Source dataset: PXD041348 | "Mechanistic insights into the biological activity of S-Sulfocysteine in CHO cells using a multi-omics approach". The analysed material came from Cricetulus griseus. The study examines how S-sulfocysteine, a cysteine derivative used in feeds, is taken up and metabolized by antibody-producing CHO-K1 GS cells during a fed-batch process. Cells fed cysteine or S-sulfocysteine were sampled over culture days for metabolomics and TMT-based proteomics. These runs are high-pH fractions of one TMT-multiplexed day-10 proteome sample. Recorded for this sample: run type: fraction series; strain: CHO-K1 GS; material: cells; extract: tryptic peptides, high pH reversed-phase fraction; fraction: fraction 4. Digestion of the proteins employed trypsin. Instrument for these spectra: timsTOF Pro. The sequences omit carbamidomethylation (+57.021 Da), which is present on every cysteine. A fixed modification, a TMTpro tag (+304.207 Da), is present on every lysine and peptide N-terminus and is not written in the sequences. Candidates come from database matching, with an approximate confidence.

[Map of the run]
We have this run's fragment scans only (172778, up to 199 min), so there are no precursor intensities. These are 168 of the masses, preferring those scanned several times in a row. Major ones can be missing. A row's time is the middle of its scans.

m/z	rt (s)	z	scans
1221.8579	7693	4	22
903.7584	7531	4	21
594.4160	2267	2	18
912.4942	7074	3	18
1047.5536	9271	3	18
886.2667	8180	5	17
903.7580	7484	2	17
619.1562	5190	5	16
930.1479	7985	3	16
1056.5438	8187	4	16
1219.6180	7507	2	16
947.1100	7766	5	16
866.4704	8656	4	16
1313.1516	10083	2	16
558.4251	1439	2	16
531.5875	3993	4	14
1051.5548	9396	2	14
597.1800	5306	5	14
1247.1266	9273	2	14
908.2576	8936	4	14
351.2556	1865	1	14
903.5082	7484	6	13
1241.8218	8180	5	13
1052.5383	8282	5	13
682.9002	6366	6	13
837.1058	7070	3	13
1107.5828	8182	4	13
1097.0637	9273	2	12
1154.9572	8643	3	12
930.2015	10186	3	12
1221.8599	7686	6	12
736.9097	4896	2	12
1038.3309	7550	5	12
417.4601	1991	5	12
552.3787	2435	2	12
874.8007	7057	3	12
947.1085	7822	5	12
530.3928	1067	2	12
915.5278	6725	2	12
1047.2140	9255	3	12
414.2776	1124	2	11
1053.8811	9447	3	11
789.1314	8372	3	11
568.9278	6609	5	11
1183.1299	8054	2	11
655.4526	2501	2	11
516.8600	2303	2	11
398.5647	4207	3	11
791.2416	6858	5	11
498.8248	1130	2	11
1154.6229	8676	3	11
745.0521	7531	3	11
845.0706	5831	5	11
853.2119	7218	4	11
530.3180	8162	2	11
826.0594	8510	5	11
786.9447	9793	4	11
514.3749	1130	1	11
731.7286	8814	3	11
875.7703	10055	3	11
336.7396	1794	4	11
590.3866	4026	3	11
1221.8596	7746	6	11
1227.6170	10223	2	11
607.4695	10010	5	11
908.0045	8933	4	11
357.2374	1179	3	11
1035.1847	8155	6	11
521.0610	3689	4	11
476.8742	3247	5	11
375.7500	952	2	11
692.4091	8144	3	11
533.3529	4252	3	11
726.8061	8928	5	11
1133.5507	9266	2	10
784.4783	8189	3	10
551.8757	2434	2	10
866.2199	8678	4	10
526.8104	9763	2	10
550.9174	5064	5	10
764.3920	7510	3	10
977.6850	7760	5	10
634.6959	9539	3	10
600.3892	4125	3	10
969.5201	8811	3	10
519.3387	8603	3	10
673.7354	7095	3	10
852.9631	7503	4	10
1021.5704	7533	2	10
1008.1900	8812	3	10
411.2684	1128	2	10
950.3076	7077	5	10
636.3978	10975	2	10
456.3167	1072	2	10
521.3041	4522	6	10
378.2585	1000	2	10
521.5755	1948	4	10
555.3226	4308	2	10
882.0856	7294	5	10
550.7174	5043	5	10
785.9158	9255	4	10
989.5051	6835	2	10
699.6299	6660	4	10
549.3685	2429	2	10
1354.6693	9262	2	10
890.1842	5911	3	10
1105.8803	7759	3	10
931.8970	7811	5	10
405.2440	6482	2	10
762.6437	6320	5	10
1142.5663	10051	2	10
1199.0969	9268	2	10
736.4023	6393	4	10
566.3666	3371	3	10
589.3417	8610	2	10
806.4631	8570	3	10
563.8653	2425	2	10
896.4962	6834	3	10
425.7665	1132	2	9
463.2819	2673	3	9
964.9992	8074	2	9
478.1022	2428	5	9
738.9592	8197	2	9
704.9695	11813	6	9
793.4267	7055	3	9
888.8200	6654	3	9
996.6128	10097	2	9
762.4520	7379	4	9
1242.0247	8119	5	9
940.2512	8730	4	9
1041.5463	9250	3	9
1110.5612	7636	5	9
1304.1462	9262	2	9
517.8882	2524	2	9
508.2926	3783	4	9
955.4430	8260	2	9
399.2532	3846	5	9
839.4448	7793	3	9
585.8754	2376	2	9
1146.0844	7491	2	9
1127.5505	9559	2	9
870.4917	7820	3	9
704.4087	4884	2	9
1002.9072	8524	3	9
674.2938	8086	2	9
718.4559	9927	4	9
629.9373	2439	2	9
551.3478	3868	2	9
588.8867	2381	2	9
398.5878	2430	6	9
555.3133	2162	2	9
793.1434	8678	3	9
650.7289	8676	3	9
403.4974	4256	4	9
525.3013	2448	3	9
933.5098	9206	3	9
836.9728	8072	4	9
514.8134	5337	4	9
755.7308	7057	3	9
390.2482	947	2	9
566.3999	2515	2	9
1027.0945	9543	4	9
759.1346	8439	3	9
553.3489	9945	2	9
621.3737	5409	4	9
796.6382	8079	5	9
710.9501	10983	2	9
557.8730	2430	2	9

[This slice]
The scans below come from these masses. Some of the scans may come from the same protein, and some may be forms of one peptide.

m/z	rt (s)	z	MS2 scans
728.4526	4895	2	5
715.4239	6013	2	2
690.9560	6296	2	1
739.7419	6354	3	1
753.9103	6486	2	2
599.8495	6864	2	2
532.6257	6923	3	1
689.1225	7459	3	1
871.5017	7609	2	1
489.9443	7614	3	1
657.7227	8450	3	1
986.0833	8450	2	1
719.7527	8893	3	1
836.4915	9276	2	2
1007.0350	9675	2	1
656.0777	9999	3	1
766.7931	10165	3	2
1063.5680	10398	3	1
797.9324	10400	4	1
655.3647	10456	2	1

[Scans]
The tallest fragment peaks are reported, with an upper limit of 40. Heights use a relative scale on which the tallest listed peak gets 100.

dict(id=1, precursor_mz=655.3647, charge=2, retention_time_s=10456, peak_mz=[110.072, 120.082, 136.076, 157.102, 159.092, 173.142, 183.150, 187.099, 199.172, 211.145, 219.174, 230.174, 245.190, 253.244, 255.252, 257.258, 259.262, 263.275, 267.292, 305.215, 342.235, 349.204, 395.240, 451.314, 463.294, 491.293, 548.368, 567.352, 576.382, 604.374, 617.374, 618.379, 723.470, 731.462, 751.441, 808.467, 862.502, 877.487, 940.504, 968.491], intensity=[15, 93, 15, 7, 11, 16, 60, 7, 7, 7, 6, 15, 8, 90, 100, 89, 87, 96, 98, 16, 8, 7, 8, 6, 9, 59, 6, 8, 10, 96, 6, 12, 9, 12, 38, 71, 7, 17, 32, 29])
Peptide matches: {"WLFGCPLL": "high, 99%"}
Fragment assignments:
| m/z | ion |
|---|---|
| 120.082 | imm. F |
| 159.092 | imm. W |
| 245.190 | y2+ |
| 305.215 | whole tag |
| 342.235 | y3+ |
| 463.294 | a1+ |
| 491.293 | b1+ |
| 576.382 | a2+ |
| 604.374 | b2+ |
| 751.441 | b3+ |
| 808.467 | b4+ |
| 940.504 | a5+ |
| 968.491 | b5+ |

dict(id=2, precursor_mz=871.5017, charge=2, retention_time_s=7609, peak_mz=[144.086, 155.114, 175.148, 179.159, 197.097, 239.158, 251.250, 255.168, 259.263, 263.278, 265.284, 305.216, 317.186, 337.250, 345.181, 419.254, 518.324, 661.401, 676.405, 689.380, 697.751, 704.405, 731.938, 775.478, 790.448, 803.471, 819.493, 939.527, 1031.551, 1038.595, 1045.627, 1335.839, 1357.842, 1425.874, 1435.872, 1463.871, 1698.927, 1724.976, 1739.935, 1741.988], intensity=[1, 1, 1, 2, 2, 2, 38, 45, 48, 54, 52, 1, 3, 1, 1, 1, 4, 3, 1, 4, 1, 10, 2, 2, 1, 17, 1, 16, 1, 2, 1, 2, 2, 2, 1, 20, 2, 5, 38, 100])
Peptide matches: {"NVWVPMKPY": "fairly high, 90%"}
Fragment assignments:
| m/z | ion |
|---|---|
| 305.216 | whole tag |
| 419.254 | b1+ |
| 518.324 | b2+ |
| 676.405 | a3+ |
| 704.405 | b3+ |
| 775.478 | a4+ |
| 803.471 | b4+ |
| 939.527 | y5+ |
| 1038.595 | y6+ |
| 1435.872 | a7+ |
| 1463.871 | b7+ |
| 1741.988 | prec+ |

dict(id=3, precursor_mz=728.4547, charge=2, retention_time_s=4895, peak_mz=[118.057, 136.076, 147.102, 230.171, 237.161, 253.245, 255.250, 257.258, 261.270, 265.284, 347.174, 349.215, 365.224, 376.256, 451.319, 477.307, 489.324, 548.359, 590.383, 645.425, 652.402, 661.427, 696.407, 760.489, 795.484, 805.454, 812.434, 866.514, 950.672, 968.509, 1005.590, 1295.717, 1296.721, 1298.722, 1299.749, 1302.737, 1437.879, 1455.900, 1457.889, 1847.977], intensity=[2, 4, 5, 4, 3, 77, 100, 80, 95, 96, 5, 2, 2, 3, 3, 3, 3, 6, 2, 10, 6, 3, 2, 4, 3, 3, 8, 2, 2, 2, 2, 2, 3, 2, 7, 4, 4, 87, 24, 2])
Peptide matches: {"ATALVTSGK": "very low, 35%", "ATAIRMGK": "very low, 35%"}
Fragment assignments (first sequence):
| m/z | ion |
|---|---|
| 376.256 | b1+ |
| 451.319 | y1+ |
| 477.307 | b2+ |
| 661.427 | b4+ |
| 760.489 | b5+ |
| 795.484 | y5+ |
| 1005.590 | b8+ |
| 1455.900 | prec+ |

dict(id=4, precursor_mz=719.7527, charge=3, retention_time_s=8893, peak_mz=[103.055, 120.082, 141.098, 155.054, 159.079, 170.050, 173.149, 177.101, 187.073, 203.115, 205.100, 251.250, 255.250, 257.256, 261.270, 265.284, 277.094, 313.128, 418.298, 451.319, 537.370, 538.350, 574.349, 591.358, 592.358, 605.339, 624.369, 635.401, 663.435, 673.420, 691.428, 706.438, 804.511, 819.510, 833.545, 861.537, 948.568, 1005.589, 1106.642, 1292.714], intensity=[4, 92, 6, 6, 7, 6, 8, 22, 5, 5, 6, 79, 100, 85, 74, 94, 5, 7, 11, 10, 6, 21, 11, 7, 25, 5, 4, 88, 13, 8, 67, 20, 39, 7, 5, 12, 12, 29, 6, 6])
Peptide matches: {"LSSVLGSGFGELAPSK": "high, 99%"}
Fragment assignments:
| m/z | ion |
|---|---|
| 120.082 | imm. F |
| 418.298 | b1+ |
| 451.319 | y1+ |
| 538.350 | y2+ |
| 574.349 | b3-H2O+ |
| 592.358 | b3+ |
| 605.339 | y9++ |
| 635.401 | y3+ |
| 663.435 | a4+ |
| 673.420 | b4-H2O+ |
| 691.428 | b4+ |
| 706.438 | y4+ |
| 804.511 | b5+ |
| 819.510 | y5+ |
| 861.537 | b6+ |
| 948.568 | b7+ |
| 1005.589 | b8+ |

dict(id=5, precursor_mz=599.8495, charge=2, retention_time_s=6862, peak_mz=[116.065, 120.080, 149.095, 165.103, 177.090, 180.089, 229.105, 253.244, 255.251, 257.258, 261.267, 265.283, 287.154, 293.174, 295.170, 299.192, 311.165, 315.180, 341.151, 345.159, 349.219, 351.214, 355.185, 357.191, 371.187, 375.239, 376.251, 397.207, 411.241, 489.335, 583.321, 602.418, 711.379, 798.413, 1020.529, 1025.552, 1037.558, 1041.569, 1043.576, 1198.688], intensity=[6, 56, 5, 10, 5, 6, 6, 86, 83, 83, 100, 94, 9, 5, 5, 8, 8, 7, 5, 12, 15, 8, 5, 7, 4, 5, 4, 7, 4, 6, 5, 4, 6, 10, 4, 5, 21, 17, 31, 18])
Peptide matches: {"MFQSLIR": "fairly high, 90%"}
Fragment assignments:
| m/z | ion |
|---|---|
| 120.080 | imm. F |
| 583.321 | b2+ |
| 711.379 | b3+ |
| 798.413 | b4+ |
| 1198.688 | prec+ |

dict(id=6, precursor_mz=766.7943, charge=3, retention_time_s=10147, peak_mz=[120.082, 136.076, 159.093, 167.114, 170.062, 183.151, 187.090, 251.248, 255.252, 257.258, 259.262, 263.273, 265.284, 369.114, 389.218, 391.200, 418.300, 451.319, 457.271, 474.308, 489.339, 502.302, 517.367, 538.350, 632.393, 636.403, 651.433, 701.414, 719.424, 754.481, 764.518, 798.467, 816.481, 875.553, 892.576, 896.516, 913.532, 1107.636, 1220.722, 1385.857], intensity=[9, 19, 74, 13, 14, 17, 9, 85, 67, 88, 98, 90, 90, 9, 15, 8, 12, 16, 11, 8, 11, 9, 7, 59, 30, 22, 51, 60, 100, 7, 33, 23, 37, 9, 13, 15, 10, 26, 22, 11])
Peptide matches: {"LVDSPPPPLWQLISK": "high, 99%"}
Fragment assignments:
| m/z | ion |
|---|---|
| 159.093 | imm. W |
| 389.218 | internal PPPP |
| 418.300 | b1+ |
| 451.319 | y1+ |
| 502.302 | internal PPPPL |
| 517.367 | b2+ |
| 538.350 | y2+ |
| 632.393 | b3+ |
| 651.433 | y3+ |
| 701.414 | b4-H2O+ |
| 719.424 | b4+ |
| 764.518 | y4+ |
| 798.467 | b5-H2O+ |
| 816.481 | b5+ |
| 875.553 | y5-NH3+ |
| 892.576 | y5+ |
| 913.532 | b6+ |
| 1107.636 | b8+ |
| 1220.722 | b9+ |
| 1385.857 | y9+ |

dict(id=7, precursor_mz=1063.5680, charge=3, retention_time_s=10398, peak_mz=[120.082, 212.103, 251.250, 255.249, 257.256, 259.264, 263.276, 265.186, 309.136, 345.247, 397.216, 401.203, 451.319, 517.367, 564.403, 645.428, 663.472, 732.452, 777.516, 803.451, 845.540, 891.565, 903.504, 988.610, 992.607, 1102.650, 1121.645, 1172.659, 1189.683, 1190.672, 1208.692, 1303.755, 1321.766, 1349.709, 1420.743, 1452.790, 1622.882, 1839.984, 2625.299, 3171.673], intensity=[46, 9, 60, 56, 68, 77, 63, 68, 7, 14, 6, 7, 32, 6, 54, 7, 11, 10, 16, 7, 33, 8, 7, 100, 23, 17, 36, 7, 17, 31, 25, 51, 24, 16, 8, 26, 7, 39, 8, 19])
Peptide matches: {"LVQSLFESIMSTQACSNPNNVLK": "high, 99%"}
Fragment assignments:
| m/z | ion |
|---|---|
| 120.082 | imm. F |
| 212.103 | internal NP |
| 451.319 | y1+ |
| 517.367 | b2+ |
| 564.403 | y2+ |
| 645.428 | b3+ |
| 663.472 | y3+ |
| 732.452 | b4+ |
| 777.516 | y4+ |
| 845.540 | b5+ |
| 891.565 | y5+ |
| 988.610 | y6+ |
| 992.607 | b6+ |
| 1102.650 | y7+ |
| 1121.645 | b7+ |
| 1172.659 | y8-NH3+ |
| 1189.683 | y8+ |
| 1190.672 | b8-H2O+ |
| 1208.692 | b8+ |
| 1303.755 | b9-H2O+ |
| 1321.766 | b9+ |
| 1349.709 | y9+ |
| 1420.743 | y10+ |
| 1452.790 | b10+ |
| 1622.882 | b12-H2O+ |
| 1839.984 | b14+ |
| 2625.299 | b21+ |

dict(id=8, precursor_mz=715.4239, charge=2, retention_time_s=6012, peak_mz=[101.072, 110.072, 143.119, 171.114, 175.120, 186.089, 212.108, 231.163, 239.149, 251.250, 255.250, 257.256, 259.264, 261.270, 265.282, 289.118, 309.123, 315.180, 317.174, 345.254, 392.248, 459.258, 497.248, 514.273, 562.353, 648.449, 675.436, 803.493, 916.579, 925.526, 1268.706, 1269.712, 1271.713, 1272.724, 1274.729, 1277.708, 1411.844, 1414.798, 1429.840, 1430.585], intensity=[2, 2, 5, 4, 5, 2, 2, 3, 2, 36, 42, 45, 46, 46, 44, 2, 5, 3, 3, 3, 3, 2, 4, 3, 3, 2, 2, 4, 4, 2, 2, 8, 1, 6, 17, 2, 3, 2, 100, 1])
Peptide matches: {"SLGLQLPGGQR": "fairly high, 90%"}
Fragment assignments:
| m/z | ion |
|---|---|
| 101.072 | imm. Q |
| 175.120 | y1+ |
| 392.248 | b1+ |
| 497.248 | y5-NH3+ |
| 514.273 | y5+ |
| 562.353 | b3+ |
| 675.436 | b4+ |
| 803.493 | b5+ |
| 916.579 | b6+ |
| 925.526 | y9+ |
| 1429.840 | prec+ |

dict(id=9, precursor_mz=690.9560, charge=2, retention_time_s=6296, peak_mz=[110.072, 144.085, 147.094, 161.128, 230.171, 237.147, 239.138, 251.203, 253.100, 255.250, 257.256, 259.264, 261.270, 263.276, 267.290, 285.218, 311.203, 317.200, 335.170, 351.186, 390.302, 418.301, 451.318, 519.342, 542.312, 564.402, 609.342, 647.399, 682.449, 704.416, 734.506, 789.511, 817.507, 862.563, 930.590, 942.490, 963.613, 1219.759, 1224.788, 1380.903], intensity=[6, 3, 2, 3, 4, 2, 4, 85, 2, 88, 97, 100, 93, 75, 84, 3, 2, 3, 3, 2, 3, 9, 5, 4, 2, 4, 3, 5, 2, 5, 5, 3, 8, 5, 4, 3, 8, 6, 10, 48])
Peptide matches: {"ITQGLLK": "fairly high, 90%"}
Fragment assignments:
| m/z | ion |
|---|---|
| 390.302 | a1+ |
| 418.301 | b1+ |
| 451.318 | y1+ |
| 519.342 | b2+ |
| 564.402 | y2+ |
| 647.399 | b3+ |
| 704.416 | b4+ |
| 734.506 | y4+ |
| 789.511 | a5+ |
| 817.507 | b5+ |
| 862.563 | y5+ |
| 930.590 | b6+ |
| 963.613 | y6+ |
| 1380.903 | prec+ |

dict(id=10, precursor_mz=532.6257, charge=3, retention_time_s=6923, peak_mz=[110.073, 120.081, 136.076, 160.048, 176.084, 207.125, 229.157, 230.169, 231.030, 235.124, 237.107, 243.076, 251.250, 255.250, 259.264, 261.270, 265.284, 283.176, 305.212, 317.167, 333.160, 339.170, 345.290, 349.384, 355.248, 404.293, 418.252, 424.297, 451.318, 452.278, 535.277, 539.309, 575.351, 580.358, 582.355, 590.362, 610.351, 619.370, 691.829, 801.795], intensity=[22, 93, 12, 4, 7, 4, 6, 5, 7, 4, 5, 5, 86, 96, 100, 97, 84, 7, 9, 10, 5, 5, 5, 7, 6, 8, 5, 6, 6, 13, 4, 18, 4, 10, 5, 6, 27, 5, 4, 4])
Peptide matches: {"FSAMFQEK": "fairly high, 95%"}
Fragment assignments:
| m/z | ion |
|---|---|
| 120.081 | imm. F |
| 305.212 | whole tag |
| 451.318 | y1+ |
| 452.278 | b1+ |
| 539.309 | b2+ |
| 580.358 | y2+ |
| 582.355 | a3+ |
| 610.351 | b3+ |

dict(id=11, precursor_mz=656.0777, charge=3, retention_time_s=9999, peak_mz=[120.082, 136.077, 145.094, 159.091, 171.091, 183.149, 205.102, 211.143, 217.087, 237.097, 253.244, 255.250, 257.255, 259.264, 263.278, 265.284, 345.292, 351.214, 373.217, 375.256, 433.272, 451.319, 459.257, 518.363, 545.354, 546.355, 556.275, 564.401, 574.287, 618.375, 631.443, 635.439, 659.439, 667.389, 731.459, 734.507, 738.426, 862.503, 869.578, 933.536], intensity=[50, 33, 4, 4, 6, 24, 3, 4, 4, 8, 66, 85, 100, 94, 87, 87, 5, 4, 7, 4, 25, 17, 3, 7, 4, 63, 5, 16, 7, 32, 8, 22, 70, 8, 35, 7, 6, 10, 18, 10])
Peptide matches: {"QLIPIFTDVALK": "high, 99%"}
Fragment assignments:
| m/z | ion |
|---|---|
| 120.082 | imm. F |
| 433.272 | b1+ |
| 451.319 | y1+ |
| 459.257 | internal PIFT |
| 518.363 | a2+ |
| 546.355 | b2+ |
| 564.401 | y2+ |
| 574.287 | internal PIFTD |
| 631.443 | a3+ |
| 635.439 | y3+ |
| 659.439 | b3+ |
| 734.507 | y4+ |
| 869.578 | b5+ |
Likely co-fragmented peptide: VVDLMAYMASKE, charge 3, m/z 655.69; its peaks: b3+ 618.375, y3+ 667.389, b4+ 731.459, y4+ 738.426, b5+ 862.503, b6+ 933.536

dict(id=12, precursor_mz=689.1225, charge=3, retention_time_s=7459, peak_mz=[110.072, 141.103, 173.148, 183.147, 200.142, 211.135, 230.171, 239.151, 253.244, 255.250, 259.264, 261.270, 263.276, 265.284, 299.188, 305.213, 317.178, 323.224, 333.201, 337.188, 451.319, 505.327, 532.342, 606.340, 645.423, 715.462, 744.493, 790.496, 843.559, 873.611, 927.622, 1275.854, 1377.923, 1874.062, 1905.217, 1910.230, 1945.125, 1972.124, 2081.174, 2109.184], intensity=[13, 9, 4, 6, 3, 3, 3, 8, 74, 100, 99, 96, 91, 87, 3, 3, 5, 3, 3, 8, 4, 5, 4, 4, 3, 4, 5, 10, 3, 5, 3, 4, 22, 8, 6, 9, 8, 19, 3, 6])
Peptide matches: {"LNLVVKPLEK": "fairly high, 90%"}
Fragment assignments:
| m/z | ion |
|---|---|
| 305.213 | whole tag |
| 451.319 | y1+ |
| 532.342 | b2+ |
| 645.423 | b3+ |
| 744.493 | b4+ |
| 790.496 | y4+ |
| 843.559 | b5+ |
| 1275.854 | b6+ |

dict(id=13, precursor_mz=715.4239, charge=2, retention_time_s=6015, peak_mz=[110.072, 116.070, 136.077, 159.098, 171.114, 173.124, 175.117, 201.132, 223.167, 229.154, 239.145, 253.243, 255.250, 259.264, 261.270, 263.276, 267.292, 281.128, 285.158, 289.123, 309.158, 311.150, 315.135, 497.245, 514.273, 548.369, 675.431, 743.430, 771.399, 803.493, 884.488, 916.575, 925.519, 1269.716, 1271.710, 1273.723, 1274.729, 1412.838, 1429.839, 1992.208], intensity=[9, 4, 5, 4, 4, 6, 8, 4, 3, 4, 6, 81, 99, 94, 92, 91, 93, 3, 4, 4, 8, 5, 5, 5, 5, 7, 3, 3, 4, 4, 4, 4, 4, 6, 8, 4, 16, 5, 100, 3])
Same precursor as scan 8 and at about the same time. Shared peaks include that scan's b4+, b5+, b6+, y1+, y5+ and y9+.
Peptide matches: {"SLGLQLPGGQR": "fairly high, 90%"}
Fragment assignments:
| m/z | ion |
|---|---|
| 175.117 | y1+ |
| 497.245 | y5-NH3+ |
| 514.273 | y5+ |
| 675.431 | b4+ |
| 803.493 | b5+ |
| 916.575 | b6+ |
| 925.519 | y9+ |
| 1429.839 | prec+ |

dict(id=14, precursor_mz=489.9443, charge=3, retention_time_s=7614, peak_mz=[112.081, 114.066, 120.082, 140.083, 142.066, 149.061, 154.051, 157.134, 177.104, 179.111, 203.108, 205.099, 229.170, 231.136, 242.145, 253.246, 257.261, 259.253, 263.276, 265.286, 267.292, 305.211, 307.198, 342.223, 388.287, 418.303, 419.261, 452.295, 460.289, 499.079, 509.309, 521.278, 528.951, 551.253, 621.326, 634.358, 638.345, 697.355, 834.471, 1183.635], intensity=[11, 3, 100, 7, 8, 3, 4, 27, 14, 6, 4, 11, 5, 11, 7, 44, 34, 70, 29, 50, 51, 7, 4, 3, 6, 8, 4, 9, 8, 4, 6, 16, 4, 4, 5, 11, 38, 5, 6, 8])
Peptide matches: {"FGEPVLAGFAR": "fairly high, 85%"}
Fragment assignments:
| m/z | ion |
|---|---|
| 120.082 | imm. F |
| 305.211 | whole tag |
| 509.309 | b2+ |
| 521.278 | y5+ |
| 634.358 | y6+ |
| 638.345 | b3+ |
| 834.471 | b5+ |

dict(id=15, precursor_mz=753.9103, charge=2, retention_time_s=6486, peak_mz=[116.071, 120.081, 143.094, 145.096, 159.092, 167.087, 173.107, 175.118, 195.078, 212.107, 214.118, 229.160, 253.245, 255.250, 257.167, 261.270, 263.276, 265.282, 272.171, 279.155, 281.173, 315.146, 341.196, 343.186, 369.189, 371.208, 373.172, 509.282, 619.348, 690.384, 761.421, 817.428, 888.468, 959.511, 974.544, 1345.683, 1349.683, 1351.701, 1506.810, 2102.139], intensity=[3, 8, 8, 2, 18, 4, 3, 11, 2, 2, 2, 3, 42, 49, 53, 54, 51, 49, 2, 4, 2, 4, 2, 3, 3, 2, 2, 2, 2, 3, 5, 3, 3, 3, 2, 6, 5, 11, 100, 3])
Peptide matches: {"GWAAAVNFNPR": "fairly high, 90%"}
Fragment assignments:
| m/z | ion |
|---|---|
| 120.081 | imm. F |
| 159.092 | imm. W |
| 175.118 | y1+ |
| 272.171 | y2+ |
| 369.189 | y3-NH3+ |
| 619.348 | b3+ |
| 690.384 | b4+ |
| 761.421 | b5+ |
| 817.428 | y7+ |
| 888.468 | y8+ |
| 959.511 | y9+ |
| 974.544 | b7+ |
| 1506.810 | prec+ |

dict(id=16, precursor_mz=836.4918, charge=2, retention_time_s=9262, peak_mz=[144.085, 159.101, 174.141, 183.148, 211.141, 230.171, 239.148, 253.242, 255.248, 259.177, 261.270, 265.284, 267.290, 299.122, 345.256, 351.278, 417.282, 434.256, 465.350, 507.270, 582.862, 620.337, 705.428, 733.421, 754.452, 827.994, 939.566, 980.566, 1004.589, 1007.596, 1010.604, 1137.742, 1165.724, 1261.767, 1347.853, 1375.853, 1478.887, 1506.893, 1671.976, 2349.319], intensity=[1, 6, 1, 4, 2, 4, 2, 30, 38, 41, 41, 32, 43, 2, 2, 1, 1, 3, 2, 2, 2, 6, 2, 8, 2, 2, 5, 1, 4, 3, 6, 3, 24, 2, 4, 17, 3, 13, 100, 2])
Peptide matches: {"EWIKPIMF": "high, 99%"}
Fragment assignments:
| m/z | ion |
|---|---|
| 434.256 | b1+ |
| 507.270 | y4+ |
| 620.337 | b2+ |
| 705.428 | a3+ |
| 733.421 | b3+ |
| 939.566 | y5+ |
| 1165.724 | b4+ |
| 1375.853 | b6+ |
| 1506.893 | b7+ |
| 1671.976 | prec+ |

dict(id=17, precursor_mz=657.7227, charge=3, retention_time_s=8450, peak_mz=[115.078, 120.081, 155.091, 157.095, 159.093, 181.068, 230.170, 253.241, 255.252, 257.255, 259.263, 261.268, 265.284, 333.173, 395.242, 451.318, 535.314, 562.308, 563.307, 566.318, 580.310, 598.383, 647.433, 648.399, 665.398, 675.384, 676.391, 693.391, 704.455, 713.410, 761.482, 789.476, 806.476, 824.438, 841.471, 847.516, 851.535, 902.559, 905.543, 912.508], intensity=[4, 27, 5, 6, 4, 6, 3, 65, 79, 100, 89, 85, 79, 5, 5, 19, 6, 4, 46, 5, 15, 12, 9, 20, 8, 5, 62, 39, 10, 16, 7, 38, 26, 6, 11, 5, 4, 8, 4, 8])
Peptide matches: {"MSGLIVGSAFGPVK": "high, 99%"}
Fragment assignments:
| m/z | ion |
|---|---|
| 120.081 | imm. F |
| 451.318 | y1+ |
| 562.308 | b3-H2O+ |
| 580.310 | b3+ |
| 647.433 | y3+ |
| 665.398 | a4+ |
| 675.384 | b4-H2O+ |
| 693.391 | b4+ |
| 704.455 | y4+ |
| 806.476 | b5+ |
| 851.535 | y5+ |
| 905.543 | b6+ |
Likely co-fragmented peptide: GSNLLLSAAQDFK, charge 3, m/z 658.05; its peaks: b3+ 563.307, y2+ 598.383, b4+ 676.391, y3+ 713.410, b5+ 789.476, y4+ 841.471, b6+ 902.559, y5+ 912.508

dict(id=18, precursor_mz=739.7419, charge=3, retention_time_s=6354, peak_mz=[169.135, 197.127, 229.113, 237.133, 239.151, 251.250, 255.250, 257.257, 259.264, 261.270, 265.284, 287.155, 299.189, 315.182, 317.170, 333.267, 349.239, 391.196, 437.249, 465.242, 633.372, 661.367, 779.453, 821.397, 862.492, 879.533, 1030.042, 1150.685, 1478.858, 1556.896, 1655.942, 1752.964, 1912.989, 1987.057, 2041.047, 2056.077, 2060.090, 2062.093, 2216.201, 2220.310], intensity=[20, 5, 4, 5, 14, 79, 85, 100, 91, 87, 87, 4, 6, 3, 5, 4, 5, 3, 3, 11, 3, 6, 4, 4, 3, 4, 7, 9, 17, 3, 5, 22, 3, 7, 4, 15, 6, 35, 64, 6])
Peptide matches: {"CPVCFVGTITGNKR": "fairly high, 90%"}
Fragment assignments:
| m/z | ion |
|---|---|
| 437.249 | a1+ |
| 465.242 | b1+ |
| 633.372 | a3+ |
| 661.367 | b3+ |
| 821.397 | b4+ |
| 879.533 | y5+ |
| 1150.685 | y8+ |
| 1752.964 | y13+ |

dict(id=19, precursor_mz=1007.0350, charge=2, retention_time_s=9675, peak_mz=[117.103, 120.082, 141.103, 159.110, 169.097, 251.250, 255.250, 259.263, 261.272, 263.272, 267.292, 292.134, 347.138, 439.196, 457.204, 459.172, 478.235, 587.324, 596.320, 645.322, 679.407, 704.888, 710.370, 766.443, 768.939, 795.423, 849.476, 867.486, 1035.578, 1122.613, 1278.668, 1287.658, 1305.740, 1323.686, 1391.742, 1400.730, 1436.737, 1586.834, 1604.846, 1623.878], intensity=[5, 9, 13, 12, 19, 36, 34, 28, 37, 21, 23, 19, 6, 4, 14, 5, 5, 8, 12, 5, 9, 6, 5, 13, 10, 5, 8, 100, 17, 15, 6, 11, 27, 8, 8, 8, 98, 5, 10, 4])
Peptide matches: {"LNFSTPASSNIVSVCL": "high, 99%"}
Fragment assignments:
| m/z | ion |
|---|---|
| 120.082 | imm. F |
| 292.134 | y2+ |
| 347.138 | internal SVC |
| 457.204 | internal PASSN |
| 478.235 | y4+ |
| 679.407 | b3+ |
| 766.443 | b4+ |
| 849.476 | b5-H2O+ |
| 867.486 | b5+ |
| 1035.578 | b7+ |
| 1122.613 | b8+ |
| 1323.686 | b10+ |
| 1604.846 | b13-H2O+ |

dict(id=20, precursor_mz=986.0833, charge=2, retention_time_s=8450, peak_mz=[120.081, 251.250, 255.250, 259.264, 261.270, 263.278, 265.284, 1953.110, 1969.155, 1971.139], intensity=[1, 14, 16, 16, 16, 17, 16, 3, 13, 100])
Peptide matches: {"MSGLIVGSAFGPVK": "low, 60%"}
Fragment assignments:
| m/z | ion |
|---|---|
| 120.081 | imm. F |

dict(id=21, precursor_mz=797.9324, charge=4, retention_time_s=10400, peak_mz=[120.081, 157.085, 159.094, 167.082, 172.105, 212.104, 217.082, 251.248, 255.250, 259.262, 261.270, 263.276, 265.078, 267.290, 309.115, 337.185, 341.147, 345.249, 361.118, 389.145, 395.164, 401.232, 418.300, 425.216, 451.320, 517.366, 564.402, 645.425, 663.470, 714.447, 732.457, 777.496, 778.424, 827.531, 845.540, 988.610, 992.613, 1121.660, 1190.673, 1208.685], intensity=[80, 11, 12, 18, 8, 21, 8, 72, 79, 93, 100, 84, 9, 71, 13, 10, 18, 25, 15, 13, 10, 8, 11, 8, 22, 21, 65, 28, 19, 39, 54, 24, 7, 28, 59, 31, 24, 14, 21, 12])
Same neutral mass as scan 7, in a different charge state and at about the same time. Recurring here: that scan's b5+, b6+, b7+, b8+, y1+, y2+, y3+ and y6+.
Peptide matches: {"LVQSLFESIMSTQACSNPNNVLK": "high, 99%"}
Fragment assignments:
| m/z | ion |
|---|---|
| 120.081 | imm. F |
| 212.104 | internal NP |
| 217.082 | internal ES |
| 418.300 | b1+ |
| 425.216 | internal PNNV |
| 451.320 | y1+ |
| 517.366 | b2+ |
| 564.402 | y2+ |
| 645.425 | b3+ |
| 663.470 | y3+ |
| 714.447 | b4-H2O+ |
| 732.457 | b4+ |
| 827.531 | b5-H2O+ |
| 845.540 | b5+ |
| 988.610 | y6+ |
| 992.613 | b6+ |
| 1121.660 | b7+ |
| 1190.673 | b8-H2O+ |
| 1208.685 | b8+ |

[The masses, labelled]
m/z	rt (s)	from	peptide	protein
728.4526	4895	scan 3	ATALVTSGK (only a guess)	Ubap2, if the peptide is right
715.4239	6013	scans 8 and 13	SLGLQLPGGQR	Pfas
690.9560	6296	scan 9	ITQGLLK	Pfas
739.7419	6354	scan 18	CPVCFVGTITGNKR	Pfas
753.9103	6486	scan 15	GWAAAVNFNPR	Pfas
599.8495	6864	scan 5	MFQSLIR	Apoptosis-stimulating of protein 1 (A0A061I5N8)
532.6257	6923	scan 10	FSAMFQEK	Apoptosis-stimulating of protein 1 (A0A061I5N8)
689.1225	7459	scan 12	LNLVVKPLEK	Ubl4a
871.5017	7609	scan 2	NVWVPMKPY	Apoptosis-stimulating of protein 1 (A0A061I5N8)
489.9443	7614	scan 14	FGEPVLAGFAR	Pfas
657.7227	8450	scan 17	MSGLIVGSAFGPVK	Gtf3c4
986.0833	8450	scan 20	MSGLIVGSAFGPVK (uncertain)	Gtf3c4, if the peptide is right
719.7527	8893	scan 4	LSSVLGSGFGELAPSK	Ubap2
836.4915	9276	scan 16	EWIKPIMF	Pfas
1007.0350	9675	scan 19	LNFSTPASSNIVSVCL	Pfas
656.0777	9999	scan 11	QLIPIFTDVALK	Gtf3c4
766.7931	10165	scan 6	LVDSPPPPLWQLISK	Ubl4a
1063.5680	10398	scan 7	LVQSLFESIMSTQACSNPNNVLK	Pfas
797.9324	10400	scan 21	LVQSLFESIMSTQACSNPNNVLK	Pfas
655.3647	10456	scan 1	WLFGCPLL	Pfas

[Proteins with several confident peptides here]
- Scans 1, 7, 8, 9, 13, 14, 15, 16, 18, 19 and 21: 9 peptides of Phosphoribosylformylglycinamidine synthase (Pfas, A0A8C2QDY9). These scans cover residues 62-69, 94-109, 246-268, 396-417, 419-426, 584-597, 894-900 and 1128-1138 of its 1338 residues.
- Scans 2, 5 and 10: 3 peptides of Apoptosis-stimulating of protein 1 (H671_5g14827, A0A061I5N8). These scans cover residues 33-48 and 322-329 of its 1196 residues.
- Scans 6 and 12: 2 peptides of Ubiquitin-like protein 4A (Ubl4a, A0A9J7GJS3). These scans cover residues 67-76 and 87-101 of its 184 residues.
- Scans 11 and 17: 2 peptides of General transcription factor 3C polypeptide 4 (Gtf3c4, G3IFQ2). These scans cover residues 324-337 and 445-456 of its 817 residues. Scan 20 may belong here too.